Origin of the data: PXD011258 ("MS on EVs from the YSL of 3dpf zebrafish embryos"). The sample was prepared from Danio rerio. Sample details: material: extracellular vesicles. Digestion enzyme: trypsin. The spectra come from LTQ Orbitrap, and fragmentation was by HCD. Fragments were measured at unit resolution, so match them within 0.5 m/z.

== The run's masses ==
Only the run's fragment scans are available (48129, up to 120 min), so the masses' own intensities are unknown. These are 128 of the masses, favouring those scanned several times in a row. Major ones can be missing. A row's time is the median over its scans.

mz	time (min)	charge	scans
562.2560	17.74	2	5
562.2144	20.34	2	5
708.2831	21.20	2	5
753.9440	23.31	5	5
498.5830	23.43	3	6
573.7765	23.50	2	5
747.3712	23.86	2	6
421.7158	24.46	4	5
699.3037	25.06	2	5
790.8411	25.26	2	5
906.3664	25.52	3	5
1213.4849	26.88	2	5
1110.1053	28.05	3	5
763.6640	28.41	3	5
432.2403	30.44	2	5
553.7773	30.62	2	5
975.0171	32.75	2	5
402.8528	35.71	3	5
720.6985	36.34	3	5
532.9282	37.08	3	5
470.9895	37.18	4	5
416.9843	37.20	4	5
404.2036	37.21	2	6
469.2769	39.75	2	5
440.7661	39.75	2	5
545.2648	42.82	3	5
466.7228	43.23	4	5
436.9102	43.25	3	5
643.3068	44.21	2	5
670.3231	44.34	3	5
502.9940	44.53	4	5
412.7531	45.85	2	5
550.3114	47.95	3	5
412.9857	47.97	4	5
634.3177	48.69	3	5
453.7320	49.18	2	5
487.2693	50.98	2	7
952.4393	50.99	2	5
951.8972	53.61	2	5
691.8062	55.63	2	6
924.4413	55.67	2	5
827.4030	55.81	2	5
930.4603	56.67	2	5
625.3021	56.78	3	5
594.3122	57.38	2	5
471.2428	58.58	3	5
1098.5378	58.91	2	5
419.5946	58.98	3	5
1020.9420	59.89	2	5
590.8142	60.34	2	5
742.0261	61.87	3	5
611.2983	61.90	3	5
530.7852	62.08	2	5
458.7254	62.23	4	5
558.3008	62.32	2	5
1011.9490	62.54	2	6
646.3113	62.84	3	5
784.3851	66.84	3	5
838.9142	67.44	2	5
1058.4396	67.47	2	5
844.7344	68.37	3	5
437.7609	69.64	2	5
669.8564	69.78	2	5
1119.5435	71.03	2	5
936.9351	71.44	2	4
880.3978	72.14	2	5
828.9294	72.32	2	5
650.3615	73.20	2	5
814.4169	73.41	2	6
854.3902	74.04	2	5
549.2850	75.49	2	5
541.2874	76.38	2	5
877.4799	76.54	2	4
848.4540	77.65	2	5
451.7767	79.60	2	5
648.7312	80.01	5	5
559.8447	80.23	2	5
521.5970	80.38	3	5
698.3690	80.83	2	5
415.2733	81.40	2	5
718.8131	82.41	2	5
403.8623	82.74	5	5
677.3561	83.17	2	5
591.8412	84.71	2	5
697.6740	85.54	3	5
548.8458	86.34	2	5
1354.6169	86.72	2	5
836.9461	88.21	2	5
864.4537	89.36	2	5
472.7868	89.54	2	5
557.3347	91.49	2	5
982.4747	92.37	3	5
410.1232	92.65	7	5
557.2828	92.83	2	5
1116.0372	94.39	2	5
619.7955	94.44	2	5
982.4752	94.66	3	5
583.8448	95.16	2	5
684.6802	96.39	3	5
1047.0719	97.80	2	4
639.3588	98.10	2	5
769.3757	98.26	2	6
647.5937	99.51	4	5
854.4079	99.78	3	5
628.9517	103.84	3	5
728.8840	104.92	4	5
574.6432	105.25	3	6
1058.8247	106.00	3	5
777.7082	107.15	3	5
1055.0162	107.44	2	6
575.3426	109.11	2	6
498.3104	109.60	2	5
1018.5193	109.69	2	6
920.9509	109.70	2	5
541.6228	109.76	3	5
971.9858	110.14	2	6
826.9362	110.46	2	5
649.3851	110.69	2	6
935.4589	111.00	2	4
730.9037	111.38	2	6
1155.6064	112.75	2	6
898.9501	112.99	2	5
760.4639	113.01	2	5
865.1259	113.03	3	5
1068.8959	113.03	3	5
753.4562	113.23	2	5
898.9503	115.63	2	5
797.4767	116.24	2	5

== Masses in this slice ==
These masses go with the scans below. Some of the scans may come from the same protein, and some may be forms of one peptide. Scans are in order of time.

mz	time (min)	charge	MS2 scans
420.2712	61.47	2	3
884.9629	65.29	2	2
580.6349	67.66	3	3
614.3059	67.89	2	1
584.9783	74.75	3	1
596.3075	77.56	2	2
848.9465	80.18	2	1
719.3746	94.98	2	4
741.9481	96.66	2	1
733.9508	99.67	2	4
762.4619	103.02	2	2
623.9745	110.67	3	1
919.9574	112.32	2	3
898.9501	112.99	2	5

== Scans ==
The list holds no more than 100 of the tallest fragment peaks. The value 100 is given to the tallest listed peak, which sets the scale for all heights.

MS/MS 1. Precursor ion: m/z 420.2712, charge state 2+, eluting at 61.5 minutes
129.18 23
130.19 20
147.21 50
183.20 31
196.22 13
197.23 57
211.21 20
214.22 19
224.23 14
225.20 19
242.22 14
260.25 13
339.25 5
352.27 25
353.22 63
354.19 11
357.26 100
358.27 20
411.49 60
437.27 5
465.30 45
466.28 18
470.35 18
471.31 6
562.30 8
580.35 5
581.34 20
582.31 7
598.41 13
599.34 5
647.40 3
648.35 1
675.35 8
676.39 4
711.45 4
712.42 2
What each peak is: 147.21: y1, 260.25: y2, 357.26: y3, 470.35: y4, 598.41: y5, 711.45: y6, 242.22: b2, 580.35: b5, 129.18: y1-H2O, 339.25: y3-H2O, 581.34: y5-NH3, 224.23: b2-H2O, 225.20: b2-NH3, 352.27: b3-H2O, 353.22: b3-NH3, 465.30: b4-H2O, 562.30: b5-H2O, 675.35: b6-H2O, 214.22: a2, 411.49: p-H2O^2+, 354.19: b3-NH3 iso1, 358.27: y3 iso1, 471.31: y4 iso1, 582.31: y5-NH3 iso1, 599.34: y5 iso1, 712.42: y6 iso1
Interpretation: QLQIPIK
Confidence in the match: very strong, 99%
From: Vitellogenin 1 (vtg1, Q1LWN2)

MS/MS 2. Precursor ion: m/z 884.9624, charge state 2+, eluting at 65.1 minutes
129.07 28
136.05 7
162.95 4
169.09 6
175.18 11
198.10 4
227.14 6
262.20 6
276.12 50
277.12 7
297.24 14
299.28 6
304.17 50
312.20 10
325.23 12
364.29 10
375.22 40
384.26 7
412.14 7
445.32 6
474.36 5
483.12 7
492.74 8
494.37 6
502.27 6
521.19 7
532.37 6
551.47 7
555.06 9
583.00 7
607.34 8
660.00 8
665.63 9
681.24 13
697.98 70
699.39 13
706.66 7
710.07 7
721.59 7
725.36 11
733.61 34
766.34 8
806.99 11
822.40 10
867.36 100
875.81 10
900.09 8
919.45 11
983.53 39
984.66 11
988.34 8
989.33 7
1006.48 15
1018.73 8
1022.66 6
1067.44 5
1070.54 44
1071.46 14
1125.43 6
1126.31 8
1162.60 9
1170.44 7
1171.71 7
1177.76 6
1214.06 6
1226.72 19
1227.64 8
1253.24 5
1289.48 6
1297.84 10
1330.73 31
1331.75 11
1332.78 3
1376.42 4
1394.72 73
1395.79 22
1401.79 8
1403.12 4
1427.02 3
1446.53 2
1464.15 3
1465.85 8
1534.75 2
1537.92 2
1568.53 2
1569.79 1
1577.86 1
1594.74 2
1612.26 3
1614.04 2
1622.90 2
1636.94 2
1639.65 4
What each peak is: 175.18: y1, 312.20: y2, 983.53: y8, 1070.54: y9, 1226.72: y11, 1297.84: y12, 1394.72: y13, 697.98: y13^2+, 1465.85: y14, 733.61: y14^2+, 806.99: y15^2+, 304.17: b2, 375.22: b3, 699.39: b7, 1577.86: b15-NH3, 129.07: a1, 276.12: a2, 875.81: p-H2O^2+, 984.66: y8 iso1, 1071.46: y9 iso1, 1227.64: y11 iso1, 1395.79: y13 iso1
Interpretation: [Carbamidomethyl]-VFAPAGVSPTVM[Oxidation]NLHR
Confidence in the match: moderate, 80%
From: Vitellogenin 1 (vtg1, Q1LWN2), if the peptide is right

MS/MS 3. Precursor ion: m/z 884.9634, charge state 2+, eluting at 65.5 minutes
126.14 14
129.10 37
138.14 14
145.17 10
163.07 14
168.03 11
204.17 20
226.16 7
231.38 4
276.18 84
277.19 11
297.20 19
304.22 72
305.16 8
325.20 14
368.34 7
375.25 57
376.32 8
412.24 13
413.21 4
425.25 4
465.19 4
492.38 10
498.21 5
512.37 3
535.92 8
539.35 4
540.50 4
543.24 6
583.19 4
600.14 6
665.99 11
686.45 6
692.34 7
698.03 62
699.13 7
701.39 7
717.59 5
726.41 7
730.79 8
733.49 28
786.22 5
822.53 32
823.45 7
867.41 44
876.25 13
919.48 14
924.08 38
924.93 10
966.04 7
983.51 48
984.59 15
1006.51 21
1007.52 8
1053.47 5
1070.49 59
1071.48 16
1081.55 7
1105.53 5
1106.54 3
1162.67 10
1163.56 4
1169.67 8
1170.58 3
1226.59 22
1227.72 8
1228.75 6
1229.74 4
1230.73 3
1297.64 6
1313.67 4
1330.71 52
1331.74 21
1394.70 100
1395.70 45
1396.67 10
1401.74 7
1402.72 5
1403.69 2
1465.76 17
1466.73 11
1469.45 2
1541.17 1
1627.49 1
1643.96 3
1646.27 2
What each peak is: 425.25: y3, 539.35: y4, 686.45: y5, 983.51: y8, 492.38: y8^2+, 1070.49: y9, 535.92: y9^2+, 1169.67: y10, 1226.59: y11, 1297.64: y12, 1394.70: y13, 698.03: y13^2+, 1465.76: y14, 733.49: y14^2+, 304.22: b2, 375.25: b3, 543.24: b5, 1053.47: y9-NH3, 129.10: a1, 276.18: a2, 876.25: p-H2O^2+, 376.32: b3 iso1, 1071.48: y9 iso1, 1170.58: y10 iso1, 1227.72: y11 iso1, 1395.70: y13 iso1, 1466.73: y14 iso1
Interpretation: [Carbamidomethyl]-VFAPAGVSPTVM[Oxidation]NLHR
Confidence in the match: weak, 45%
From: Vitellogenin 1 (vtg1, Q1LWN2), if the peptide is right

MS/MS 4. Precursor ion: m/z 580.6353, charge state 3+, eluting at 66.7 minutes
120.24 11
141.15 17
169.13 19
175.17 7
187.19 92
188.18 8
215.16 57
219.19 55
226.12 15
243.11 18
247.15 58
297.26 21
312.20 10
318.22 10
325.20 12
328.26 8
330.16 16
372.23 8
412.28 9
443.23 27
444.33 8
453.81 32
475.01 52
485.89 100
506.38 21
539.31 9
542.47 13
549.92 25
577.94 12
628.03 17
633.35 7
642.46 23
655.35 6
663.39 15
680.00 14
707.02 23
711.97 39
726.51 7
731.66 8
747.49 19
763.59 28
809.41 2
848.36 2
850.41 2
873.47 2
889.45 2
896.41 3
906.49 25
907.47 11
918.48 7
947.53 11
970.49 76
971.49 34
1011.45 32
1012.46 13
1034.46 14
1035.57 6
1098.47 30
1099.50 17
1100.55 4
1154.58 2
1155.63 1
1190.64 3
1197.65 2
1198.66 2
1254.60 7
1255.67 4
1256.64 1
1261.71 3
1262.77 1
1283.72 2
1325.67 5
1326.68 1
What each peak is: 175.17: y1, 312.20: y2, 539.31: y4, 1011.45: y8, 506.38: y8^2+, 1098.47: y9, 549.92: y9^2+, 1197.65: y10, 1254.60: y11, 628.03: y11^2+, 1325.67: y12, 663.39: y12^2+, 711.97: y13^2+, 475.01: y13^3+, 747.49: y14^2+, 247.15: b2, 318.22: b3, 642.46: b7, 896.41: y7-H2O, 219.19: a2, 120.24: immonium F, 1012.46: y8 iso1, 1099.50: y9 iso1, 1255.67: y11 iso1, 1326.68: y12 iso1
Interpretation: VFAPAGVSPT[Formyl]VM[Oxidation]NLHR
Confidence in the match: strong, 85%
From: Vitellogenin 1 (vtg1, Q1LWN2)

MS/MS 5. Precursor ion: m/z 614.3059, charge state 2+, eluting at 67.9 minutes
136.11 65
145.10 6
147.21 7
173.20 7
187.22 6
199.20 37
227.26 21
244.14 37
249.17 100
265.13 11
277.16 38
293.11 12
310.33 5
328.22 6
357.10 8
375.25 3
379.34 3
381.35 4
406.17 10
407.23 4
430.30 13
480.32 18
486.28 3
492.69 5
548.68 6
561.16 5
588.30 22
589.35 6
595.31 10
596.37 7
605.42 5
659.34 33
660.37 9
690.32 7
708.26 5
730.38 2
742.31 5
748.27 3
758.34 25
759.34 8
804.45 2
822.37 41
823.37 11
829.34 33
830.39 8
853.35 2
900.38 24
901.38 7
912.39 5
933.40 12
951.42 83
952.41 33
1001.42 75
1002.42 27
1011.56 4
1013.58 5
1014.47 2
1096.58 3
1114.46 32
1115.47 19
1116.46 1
What each peak is: 147.21: y1, 244.14: y2, 430.30: y3, 588.30: y5, 659.34: y6, 822.37: y7, 951.42: y8, 1114.46: y9, 277.16: b2, 406.17: b3, 804.45: y7-H2O, 933.40: y8-H2O, 1096.58: y9-H2O, 249.17: a2, 605.42: p-H2O^2+, 136.11: immonium Y, 589.35: y5 iso1, 660.37: y6 iso1, 823.37: y7 iso1, 952.41: y8 iso1, 1115.47: y9 iso1
Interpretation: LYEYAGTWPK
Confidence in the match: very strong, 99%
From: Vitellogenin 1 (vtg1, Q1LWN2)

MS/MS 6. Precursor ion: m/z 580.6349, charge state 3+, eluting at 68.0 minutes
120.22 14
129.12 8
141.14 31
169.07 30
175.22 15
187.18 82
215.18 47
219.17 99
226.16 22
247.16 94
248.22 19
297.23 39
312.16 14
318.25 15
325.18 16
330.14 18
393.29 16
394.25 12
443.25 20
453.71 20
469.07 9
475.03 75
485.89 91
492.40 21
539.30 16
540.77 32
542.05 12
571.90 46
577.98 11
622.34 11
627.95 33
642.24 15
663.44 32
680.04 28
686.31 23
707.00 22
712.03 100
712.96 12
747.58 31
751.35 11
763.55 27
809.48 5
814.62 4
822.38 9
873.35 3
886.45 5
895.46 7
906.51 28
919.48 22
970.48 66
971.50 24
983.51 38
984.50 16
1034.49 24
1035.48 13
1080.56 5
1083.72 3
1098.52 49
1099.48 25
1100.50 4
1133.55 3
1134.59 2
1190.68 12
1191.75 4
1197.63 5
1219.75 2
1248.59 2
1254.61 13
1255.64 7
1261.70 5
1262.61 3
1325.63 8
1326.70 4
The same precursor as scan 4. A modification may sit on another residue here, which would move the fragments between the two sites. Shared peaks include that scan's y10, y11, y11^2+, y12, y12^2+, y13^2+, y13^3+ and y14^2+.
What each peak is: 175.22: y1, 312.16: y2, 539.30: y4, 686.31: y5, 393.29: y6^2+, 886.45: y7, 983.51: y8, 492.40: y8^2+, 1098.52: y9, 1197.63: y10, 1254.61: y11, 627.95: y11^2+, 1325.63: y12, 663.44: y12^2+, 712.03: y13^2+, 475.03: y13^3+, 747.58: y14^2+, 247.16: b2, 318.25: b3, 642.24: b7, 1080.56: y9-H2O, 540.77: y9-H2O^2+, 219.17: a2, 984.50: y8 iso1, 1099.48: y9 iso1, 1255.64: y11 iso1, 1326.70: y12 iso1
Interpretation: VFAPAGVS[Formyl]PTVM[Oxidation]NLHR
Confidence in the match: strong, 90%
From: Vitellogenin 1 (vtg1, Q1LWN2)

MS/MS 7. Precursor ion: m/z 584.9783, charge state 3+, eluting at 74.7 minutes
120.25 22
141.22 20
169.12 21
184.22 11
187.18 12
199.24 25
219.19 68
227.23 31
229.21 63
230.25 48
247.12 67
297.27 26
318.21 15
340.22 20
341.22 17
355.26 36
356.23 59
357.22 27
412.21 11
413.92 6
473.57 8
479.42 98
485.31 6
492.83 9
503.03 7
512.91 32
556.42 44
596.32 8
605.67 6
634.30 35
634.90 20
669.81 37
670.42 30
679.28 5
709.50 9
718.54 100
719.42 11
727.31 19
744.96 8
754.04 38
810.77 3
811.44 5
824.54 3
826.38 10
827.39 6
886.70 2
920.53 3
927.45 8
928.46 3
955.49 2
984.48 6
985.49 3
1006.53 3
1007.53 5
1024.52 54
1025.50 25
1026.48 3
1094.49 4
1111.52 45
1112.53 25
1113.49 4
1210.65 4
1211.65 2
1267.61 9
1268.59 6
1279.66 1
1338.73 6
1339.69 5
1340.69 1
Against scan 4, the neutral mass is about 13.03 Da heavier. Shared peaks include that scan's b2 and b3. Shifted by that mass, divided by the ion's charge: that scan's y8 to 1024.52, y8^2+ to 512.91, y9 to 1111.52, y9^2+ to 556.42, y10 to 1210.65.
What each peak is: 596.32: y4, 727.31: y5, 1024.52: y8, 512.91: y8^2+, 1111.52: y9, 556.42: y9^2+, 1210.65: y10, 605.67: y10^2+, 1267.61: y11, 634.30: y11^2+, 1338.73: y12, 669.81: y12^2+, 718.54: y13^2+, 479.42: y13^3+, 754.04: y14^2+, 503.03: y14^3+, 247.12: b2, 318.21: b3, 1006.53: y8-H2O, 1007.53: y8-NH3, 1094.49: y9-NH3, 744.96: y14-H2O^2+, 229.21: b2-H2O, 356.23: b8-H2O^2+, 219.19: a2, 709.50: y13-H2O^2+ or y5-H2O, 826.38: y6 or b9, 927.45: y7 or b10, 120.25: immonium F, 1025.50: y8 iso1, 1112.53: y9 iso1, 1211.65: y10 iso1, 1268.59: y11 iso1, 1339.69: y12 iso1
Interpretation: VFAPAGVSPTVMNLH[Carbamidomethyl]R
Confidence in the match: weak, 60%
Next best: VFAPAGVSPTVM[Carbamidomethyl]NLHR [very weak, 10%]
From: Vitellogenin 1 (vtg1, Q1LWN2), if the peptide is right

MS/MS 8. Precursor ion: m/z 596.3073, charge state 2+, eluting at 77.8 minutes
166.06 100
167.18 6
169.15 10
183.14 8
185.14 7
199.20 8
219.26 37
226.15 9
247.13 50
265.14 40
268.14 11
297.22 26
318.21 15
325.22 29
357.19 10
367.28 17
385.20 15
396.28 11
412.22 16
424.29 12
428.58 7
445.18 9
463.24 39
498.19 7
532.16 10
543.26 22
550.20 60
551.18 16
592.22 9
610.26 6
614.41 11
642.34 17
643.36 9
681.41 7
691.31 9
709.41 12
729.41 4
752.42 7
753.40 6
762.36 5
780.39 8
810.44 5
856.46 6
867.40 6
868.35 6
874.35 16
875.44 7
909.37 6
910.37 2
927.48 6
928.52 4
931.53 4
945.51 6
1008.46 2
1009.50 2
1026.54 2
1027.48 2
Compared with scan 6, this peptide measures about 548.28 Da lighter. Shared peaks include scan 6's b2, b3 and b7. Moved by the same mass: scan 6's y9 to 550.20 (y5 here).
What each peak is: 166.06: y1, 265.14: y2, 463.24: y4, 550.20: y5, 874.35: y9, 945.51: y10, 247.13: b2, 318.21: b3, 543.26: b6, 642.34: b7, 729.41: b8, 1026.54: b11, 445.18: y4-H2O, 532.16: y5-H2O, 856.46: y9-H2O, 1008.46: b11-H2O, 219.26: a2, 614.41: a7, 551.18: y5 iso1, 643.36: b7 iso1, 875.44: y9 iso1, 1027.48: b11 iso1
Interpretation: VFAPAGVSPTVM[Oxidation]
Confidence in the match: very strong, 99%
From: Vitellogenin 1 (vtg1, Q1LWN2)

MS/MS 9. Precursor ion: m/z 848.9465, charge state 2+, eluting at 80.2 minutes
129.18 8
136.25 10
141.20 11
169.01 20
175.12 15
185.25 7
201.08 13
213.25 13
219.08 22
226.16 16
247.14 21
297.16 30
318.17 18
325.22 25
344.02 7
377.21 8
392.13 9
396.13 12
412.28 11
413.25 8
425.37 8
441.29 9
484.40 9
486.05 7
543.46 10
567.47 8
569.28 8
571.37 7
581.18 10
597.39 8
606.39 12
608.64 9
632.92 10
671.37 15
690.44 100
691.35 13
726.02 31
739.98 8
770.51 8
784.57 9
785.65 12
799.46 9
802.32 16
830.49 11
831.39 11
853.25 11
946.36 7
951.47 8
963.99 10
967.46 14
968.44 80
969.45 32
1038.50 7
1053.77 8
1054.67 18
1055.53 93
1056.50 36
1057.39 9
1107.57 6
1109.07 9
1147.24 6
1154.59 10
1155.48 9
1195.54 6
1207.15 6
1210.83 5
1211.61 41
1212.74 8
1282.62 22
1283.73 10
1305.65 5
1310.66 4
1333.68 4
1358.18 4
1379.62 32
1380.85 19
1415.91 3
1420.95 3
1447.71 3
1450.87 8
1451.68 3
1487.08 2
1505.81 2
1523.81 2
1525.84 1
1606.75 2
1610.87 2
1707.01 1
Relative to scan 6, this peptide measures about 43.00 Da lighter. The peaks in common include that scan's b2, b3 and y1. Shifted by that mass, divided by the ion's charge: that scan's y9 to 1055.53, y10 to 1154.59, y11 to 1211.61, y11^2+ to 606.39, y12 to 1282.62.
What each peak is: 175.12: y1, 425.37: y3, 671.37: y5, 770.51: y6, 968.44: y8, 1055.53: y9, 1154.59: y10, 1211.61: y11, 606.39: y11^2+, 1282.62: y12, 1379.62: y13, 690.44: y13^2+, 1450.87: y14, 726.02: y14^2+, 799.46: y15^2+, 247.14: b2, 318.17: b3, 543.46: b6, 951.47: y8-NH3, 1038.50: y9-NH3, 597.39: y11-H2O^2+, 632.92: y12-H2O^2+, 1505.81: b15-NH3, 219.08: a2, 969.45: y8 iso1, 1056.50: y9 iso1, 1155.48: y10 iso1, 1212.74: y11 iso1, 1283.73: y12 iso1, 1451.68: y14 iso1
Interpretation: VFAPAGVSPTVMN[Deamidated]LHR
Confidence in the match: very strong, 98%
From: Vitellogenin 1 (vtg1, Q1LWN2)

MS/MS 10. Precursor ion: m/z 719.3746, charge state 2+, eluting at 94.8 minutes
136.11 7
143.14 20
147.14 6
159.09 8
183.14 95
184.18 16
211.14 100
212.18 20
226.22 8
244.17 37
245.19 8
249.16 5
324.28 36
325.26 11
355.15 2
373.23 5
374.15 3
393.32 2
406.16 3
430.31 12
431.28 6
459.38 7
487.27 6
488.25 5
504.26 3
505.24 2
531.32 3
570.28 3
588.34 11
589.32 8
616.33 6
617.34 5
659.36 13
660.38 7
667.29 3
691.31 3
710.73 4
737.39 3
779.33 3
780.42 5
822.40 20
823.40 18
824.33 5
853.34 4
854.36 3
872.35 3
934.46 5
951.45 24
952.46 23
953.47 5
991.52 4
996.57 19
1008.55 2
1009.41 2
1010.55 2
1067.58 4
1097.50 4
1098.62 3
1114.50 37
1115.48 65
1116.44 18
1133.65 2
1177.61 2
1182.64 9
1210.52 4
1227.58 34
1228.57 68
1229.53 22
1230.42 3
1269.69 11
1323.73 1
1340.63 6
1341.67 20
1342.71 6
Relative to scan 5, this peptide measures about 210.14 Da heavier. Recurring here: that scan's y1, y2, y3, y5, y6, y7, y8 and y9. Moved by the same mass: scan 5's b2 to 487.27 (b4 here), b3 to 616.33 (b5 here).
What each peak is: 147.14: y1, 244.17: y2, 430.31: y3, 531.32: y4, 588.34: y5, 659.36: y6, 822.40: y7, 951.45: y8, 1114.50: y9, 1227.58: y10, 1340.63: y11, 211.14: b2, 324.28: b3, 487.27: b4, 616.33: b5, 779.33: b6, 1008.55: b9, 226.22: y2-H2O, 570.28: y5-H2O, 934.46: y8-NH3, 1097.50: y9-NH3, 1210.52: y10-NH3, 1323.73: y11-NH3, 991.52: b9-NH3, 183.14: a2, 459.38: a4, 136.11: immonium Y, 159.09: immonium W, 660.38: y6 iso1, 1098.62: y9-NH3 iso1
Interpretation: PLLYEYAGTWPK
Confidence in the match: very strong, 99%
From: Vitellogenin 1 (vtg1, Q1LWN2)

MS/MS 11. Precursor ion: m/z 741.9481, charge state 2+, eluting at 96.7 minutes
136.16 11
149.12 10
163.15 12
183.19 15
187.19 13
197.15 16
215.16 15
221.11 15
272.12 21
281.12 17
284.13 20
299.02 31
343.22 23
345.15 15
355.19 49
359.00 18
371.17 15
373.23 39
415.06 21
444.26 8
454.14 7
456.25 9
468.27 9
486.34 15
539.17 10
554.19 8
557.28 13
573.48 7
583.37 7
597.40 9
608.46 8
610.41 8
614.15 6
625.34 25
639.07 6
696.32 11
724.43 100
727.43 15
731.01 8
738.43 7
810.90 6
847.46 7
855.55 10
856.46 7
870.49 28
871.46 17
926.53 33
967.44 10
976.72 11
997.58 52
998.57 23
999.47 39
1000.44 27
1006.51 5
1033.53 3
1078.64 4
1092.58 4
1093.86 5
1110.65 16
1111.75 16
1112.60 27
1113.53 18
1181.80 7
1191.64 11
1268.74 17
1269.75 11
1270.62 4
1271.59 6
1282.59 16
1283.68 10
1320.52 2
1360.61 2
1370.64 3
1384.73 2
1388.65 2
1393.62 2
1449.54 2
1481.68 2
What each peak is: -
Interpretation: no confident match

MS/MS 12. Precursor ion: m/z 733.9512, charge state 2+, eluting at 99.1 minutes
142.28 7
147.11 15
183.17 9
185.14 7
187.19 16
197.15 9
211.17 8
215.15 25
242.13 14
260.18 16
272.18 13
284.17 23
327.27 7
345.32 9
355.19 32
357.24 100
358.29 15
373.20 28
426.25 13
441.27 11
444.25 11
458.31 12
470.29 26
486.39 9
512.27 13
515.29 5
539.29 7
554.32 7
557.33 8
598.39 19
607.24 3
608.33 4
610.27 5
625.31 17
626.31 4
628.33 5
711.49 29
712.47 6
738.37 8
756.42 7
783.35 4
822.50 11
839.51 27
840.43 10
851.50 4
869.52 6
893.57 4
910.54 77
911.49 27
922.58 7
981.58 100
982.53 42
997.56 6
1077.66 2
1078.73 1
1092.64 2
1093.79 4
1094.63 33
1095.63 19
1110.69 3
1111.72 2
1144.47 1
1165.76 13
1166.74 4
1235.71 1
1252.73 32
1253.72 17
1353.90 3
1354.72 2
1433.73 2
Compared with scan 1, the neutral mass is about 627.36 Da heavier. Shared peaks include that scan's y1, y2, y3, y4, y5 and y6. Moved by the same mass: scan 1's b2 to 869.52 (b9 here).
What each peak is: 147.11: y1, 260.18: y2, 357.24: y3, 470.29: y4, 598.39: y5, 711.49: y6, 839.51: y7, 910.54: y8, 981.58: y9, 1094.63: y10, 1165.76: y11, 1252.73: y12, 1353.90: y13, 215.15: b2, 373.20: b4, 486.39: b5, 557.33: b6, 628.33: b7, 756.42: b8, 869.52: b9, 997.56: b10, 1110.69: b11, 242.13: y2-H2O, 822.50: y7-NH3, 893.57: y8-NH3, 1077.66: y10-NH3, 1235.71: y12-NH3, 197.15: b2-H2O, 284.17: b3-H2O, 355.19: b4-H2O, 539.29: b6-H2O, 610.27: b7-H2O, 738.37: b8-H2O, 851.50: b9-H2O, 1092.64: b11-H2O, 187.19: a2, 458.31: a5, 358.29: y3 iso1, 712.47: y6 iso1, 840.43: y7 iso1, 911.49: y8 iso1, 982.53: y9 iso1, 1078.73: y10-NH3 iso1, 1095.63: y10 iso1, 1111.72: b11 iso1, 1166.74: y11 iso1, 1253.72: y12 iso1, 1354.72: y13 iso1
Interpretation: LTSALAAQLQIPIK
Confidence in the match: very strong, 99%
From: Vitellogenin 1 (vtg1, Q1LWN2)

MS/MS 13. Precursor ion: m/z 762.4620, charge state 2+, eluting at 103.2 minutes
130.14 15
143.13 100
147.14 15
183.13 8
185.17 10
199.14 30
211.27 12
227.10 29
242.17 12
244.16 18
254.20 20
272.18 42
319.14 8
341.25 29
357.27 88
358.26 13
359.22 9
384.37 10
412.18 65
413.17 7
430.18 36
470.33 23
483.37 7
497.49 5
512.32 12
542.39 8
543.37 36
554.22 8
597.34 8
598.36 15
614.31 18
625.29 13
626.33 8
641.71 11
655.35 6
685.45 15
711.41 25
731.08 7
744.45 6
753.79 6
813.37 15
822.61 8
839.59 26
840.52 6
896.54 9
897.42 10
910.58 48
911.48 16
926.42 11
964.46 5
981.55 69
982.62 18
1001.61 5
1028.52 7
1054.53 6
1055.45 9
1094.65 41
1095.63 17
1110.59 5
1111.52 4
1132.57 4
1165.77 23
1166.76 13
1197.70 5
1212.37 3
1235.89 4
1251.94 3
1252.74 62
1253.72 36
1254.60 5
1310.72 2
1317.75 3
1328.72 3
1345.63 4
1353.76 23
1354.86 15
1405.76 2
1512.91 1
Against scan 12, the neutral mass is about 57.02 Da heavier. Recurring here: that scan's y6, y7, y8, y9, y10, y11, y12 and y13. Shifted by that mass: that scan's b2 to 272.18, b4 to 430.18, b5 to 543.37, b6 to 614.31, b7 to 685.45.
What each peak is: 147.14: y1, 357.27: y3, 470.33: y4, 598.36: y5, 711.41: y6, 839.59: y7, 910.58: y8, 981.55: y9, 1094.65: y10, 1165.77: y11, 1252.74: y12, 1353.76: y13, 272.18: b2, 359.22: b3, 430.18: b4, 543.37: b5, 614.31: b6, 685.45: b7, 813.37: b8, 926.42: b9, 1054.53: b10, 130.14: y1-NH3, 242.17: y2-H2O, 254.20: b2-H2O, 341.25: b3-H2O, 412.18: b4-H2O, 597.34: b6-NH3, 143.13: a1, 244.16: a2, 358.26: y3 iso1, 840.52: y7 iso1, 911.48: y8 iso1, 982.62: y9 iso1, 1095.63: y10 iso1, 1166.76: y11 iso1, 1253.72: y12 iso1, 1354.86: y13 iso1
Interpretation: [Carbamidomethyl]-LTSALAAQLQIPIK
Confidence in the match: strong, 85%
From: Vitellogenin 1 (vtg1, Q1LWN2)

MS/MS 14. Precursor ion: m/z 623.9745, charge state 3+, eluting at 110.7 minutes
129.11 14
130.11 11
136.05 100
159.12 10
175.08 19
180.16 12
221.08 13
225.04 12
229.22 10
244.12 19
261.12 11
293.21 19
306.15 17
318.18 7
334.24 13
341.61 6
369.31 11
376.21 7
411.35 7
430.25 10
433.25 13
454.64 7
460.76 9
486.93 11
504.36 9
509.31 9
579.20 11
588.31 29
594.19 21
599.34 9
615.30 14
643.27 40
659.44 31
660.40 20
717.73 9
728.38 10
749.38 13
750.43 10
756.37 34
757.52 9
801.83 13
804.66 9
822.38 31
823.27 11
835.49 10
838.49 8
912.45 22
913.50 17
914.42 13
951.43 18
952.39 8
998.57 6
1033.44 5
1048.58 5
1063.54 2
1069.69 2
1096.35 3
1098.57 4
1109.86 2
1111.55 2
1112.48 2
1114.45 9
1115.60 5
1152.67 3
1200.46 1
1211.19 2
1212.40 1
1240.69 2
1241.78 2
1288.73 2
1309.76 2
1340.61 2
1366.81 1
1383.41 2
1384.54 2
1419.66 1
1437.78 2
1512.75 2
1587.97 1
Against scan 10, the neutral mass is about 432.17 Da heavier. Shared peaks include scan 10's y2, y3, y5, y6, y7, y8, y9 and y11. Moved by the same mass: scan 10's b2 to 643.27 (b5 here), b3 to 756.37 (b6 here), b5 to 1048.58 (b8 here).
What each peak is: 244.12: y2, 430.25: y3, 588.31: y5, 659.44: y6, 822.38: y7, 951.43: y8, 1114.45: y9, 1340.61: y11, 1437.78: y12, 318.18: b2, 433.25: b3, 643.27: b5, 756.37: b6, 1048.58: b8, 129.11: y1-H2O, 615.30: a5, 728.38: a6, 136.05: immonium Y, 159.12: immonium W, 757.52: b6 iso1, 823.27: y7 iso1, 952.39: y8 iso1, 1115.60: y9 iso1
Interpretation: [Carbamidomethyl]-LM[Oxidation]DPLLYEYAGTWPK
Confidence in the match: moderate, 70%
From: Vitellogenin 1 (vtg1, Q1LWN2), if the peptide is right

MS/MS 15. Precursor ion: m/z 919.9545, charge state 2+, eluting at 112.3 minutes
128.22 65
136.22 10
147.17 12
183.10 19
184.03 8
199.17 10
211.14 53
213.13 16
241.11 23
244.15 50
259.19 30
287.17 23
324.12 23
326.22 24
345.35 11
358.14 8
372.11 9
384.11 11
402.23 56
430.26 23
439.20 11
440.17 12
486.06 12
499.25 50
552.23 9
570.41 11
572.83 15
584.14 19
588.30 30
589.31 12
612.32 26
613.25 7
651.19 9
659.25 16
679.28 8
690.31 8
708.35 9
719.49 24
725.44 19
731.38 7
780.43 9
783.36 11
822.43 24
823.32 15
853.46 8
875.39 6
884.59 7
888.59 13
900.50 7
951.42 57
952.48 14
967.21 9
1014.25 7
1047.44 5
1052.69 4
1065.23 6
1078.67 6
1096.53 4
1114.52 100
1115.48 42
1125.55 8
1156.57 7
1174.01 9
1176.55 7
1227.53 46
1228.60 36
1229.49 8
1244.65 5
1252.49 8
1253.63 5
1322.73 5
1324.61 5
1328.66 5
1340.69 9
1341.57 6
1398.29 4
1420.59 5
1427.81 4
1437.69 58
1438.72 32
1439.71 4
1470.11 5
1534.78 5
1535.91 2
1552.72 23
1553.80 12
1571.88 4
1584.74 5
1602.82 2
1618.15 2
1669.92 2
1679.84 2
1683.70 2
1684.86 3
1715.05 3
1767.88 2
Against scan 10, the neutral mass is about 401.16 Da heavier. Shared peaks include that scan's y3, y5, y6, y7, y8, y9, y10 and y11. Shifted by that mass: scan 10's b2 to 612.32 (b5 here), b3 to 725.44 (b6 here), b4 to 888.59 (b7 here).
What each peak is: 147.17: y1, 244.15: y2, 430.26: y3, 588.30: y5, 659.25: y6, 822.43: y7, 951.42: y8, 1114.52: y9, 1227.53: y10, 1340.69: y11, 1437.69: y12, 719.49: y12^2+, 1552.72: y13, 287.17: b2, 402.23: b3, 499.25: b4, 612.32: b5, 725.44: b6, 888.59: b7, 570.41: y5-H2O, 1096.53: y9-H2O, 1322.73: y11-H2O, 1534.78: y13-H2O, 384.11: b3-H2O, 708.35: b6-NH3, 128.22: a1, 259.19: a2, 136.22: immonium Y, 589.31: y5 iso1, 613.25: b5 iso1, 823.32: y7 iso1, 952.48: y8 iso1, 1115.48: y9 iso1, 1228.60: y10 iso1, 1341.57: y11 iso1, 1438.72: y12 iso1, 1535.91: y13-H2O iso1, 1553.80: y13 iso1
Interpretation: [Acetyl]-LMDPLLYEYAGTWPK
Confidence in the match: strong, 85%
From: Vitellogenin 1 (vtg1, Q1LWN2)

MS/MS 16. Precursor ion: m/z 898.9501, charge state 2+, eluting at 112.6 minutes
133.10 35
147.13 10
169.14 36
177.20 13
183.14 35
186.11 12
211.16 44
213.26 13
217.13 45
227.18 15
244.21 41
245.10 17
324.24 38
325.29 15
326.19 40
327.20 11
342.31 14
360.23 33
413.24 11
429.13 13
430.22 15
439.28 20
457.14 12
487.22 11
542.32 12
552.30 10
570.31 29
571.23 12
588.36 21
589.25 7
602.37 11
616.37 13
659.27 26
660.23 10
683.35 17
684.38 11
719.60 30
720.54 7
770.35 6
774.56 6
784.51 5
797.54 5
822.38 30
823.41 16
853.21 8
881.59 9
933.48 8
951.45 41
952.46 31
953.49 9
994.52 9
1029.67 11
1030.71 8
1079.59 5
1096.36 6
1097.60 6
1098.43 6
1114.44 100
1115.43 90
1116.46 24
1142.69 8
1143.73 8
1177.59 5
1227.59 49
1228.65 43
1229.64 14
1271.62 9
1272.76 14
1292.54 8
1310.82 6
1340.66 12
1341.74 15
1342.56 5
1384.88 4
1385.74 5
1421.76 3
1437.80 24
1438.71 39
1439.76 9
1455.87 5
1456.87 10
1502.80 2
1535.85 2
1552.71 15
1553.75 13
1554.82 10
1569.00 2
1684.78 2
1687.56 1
Compared with scan 15, the neutral mass is about 42.01 Da lighter. Shared peaks include scan 15's y7, y8, y9, y10, y11, y12, y12^2+ and y13. Shifted by that mass: scan 15's b3 to 360.23, b4 to 457.14, b5 to 570.31, b6 to 683.35.
What each peak is: 147.13: y1, 244.21: y2, 430.22: y3, 588.36: y5, 659.27: y6, 822.38: y7, 951.45: y8, 1114.44: y9, 1227.59: y10, 1340.66: y11, 1437.80: y12, 719.60: y12^2+, 1552.71: y13, 360.23: b3, 457.14: b4, 570.31: b5, 683.35: b6, 413.24: y3-NH3, 933.48: y8-H2O, 1096.36: y9-H2O, 342.31: b3-H2O, 439.28: b4-H2O, 552.30: b5-H2O, 217.13: a2, 429.13: a4, 542.32: a5, 227.18: b2-H2O or y2-NH3, 571.23: b5 iso1, 589.25: y5 iso1, 660.23: y6 iso1, 823.41: y7 iso1, 952.46: y8 iso1, 1228.65: y10 iso1
Interpretation: LMDPLLYEYAGTWPK
Confidence in the match: very strong, 99%
From: Vitellogenin 1 (vtg1, Q1LWN2)

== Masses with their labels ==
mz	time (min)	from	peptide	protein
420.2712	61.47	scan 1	QLQIPIK	vtg1
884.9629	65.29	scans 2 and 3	[Carbamidomethyl]-VFAPAGVSPTVM[Oxidation]NLHR (uncertain)	vtg1, if the peptide is right
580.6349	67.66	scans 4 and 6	VFAPAGVS[Formyl]PTVM[Oxidation]NLHR	vtg1
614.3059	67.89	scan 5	LYEYAGTWPK	vtg1
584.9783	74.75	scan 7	VFAPAGVSPTVMNLH[Carbamidomethyl]R (uncertain)	vtg1, if the peptide is right
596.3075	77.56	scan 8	VFAPAGVSPTVM[Oxidation]	vtg1
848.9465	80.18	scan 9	VFAPAGVSPTVMN[Deamidated]LHR	vtg1
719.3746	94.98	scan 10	PLLYEYAGTWPK	vtg1
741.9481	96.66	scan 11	unknown	-
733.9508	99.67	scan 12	LTSALAAQLQIPIK	vtg1
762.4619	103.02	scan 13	[Carbamidomethyl]-LTSALAAQLQIPIK	vtg1
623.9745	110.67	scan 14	[Carbamidomethyl]-LM[Oxidation]DPLLYEYAGTWPK (uncertain)	vtg1, if the peptide is right
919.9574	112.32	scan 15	[Acetyl]-LMDPLLYEYAGTWPK	vtg1
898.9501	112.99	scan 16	LMDPLLYEYAGTWPK	vtg1

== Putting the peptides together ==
- Scans 1, 4, 5, 6, 8, 9, 10, 12, 13, 15 and 16: 7 peptides of Vitellogenin 1 (vtg1, Q1LWN2). These scans cover residues 72-86, 95-108 and 119-134 of its 1362 residues. Scans 2, 3, 7 and 14 may belong here too.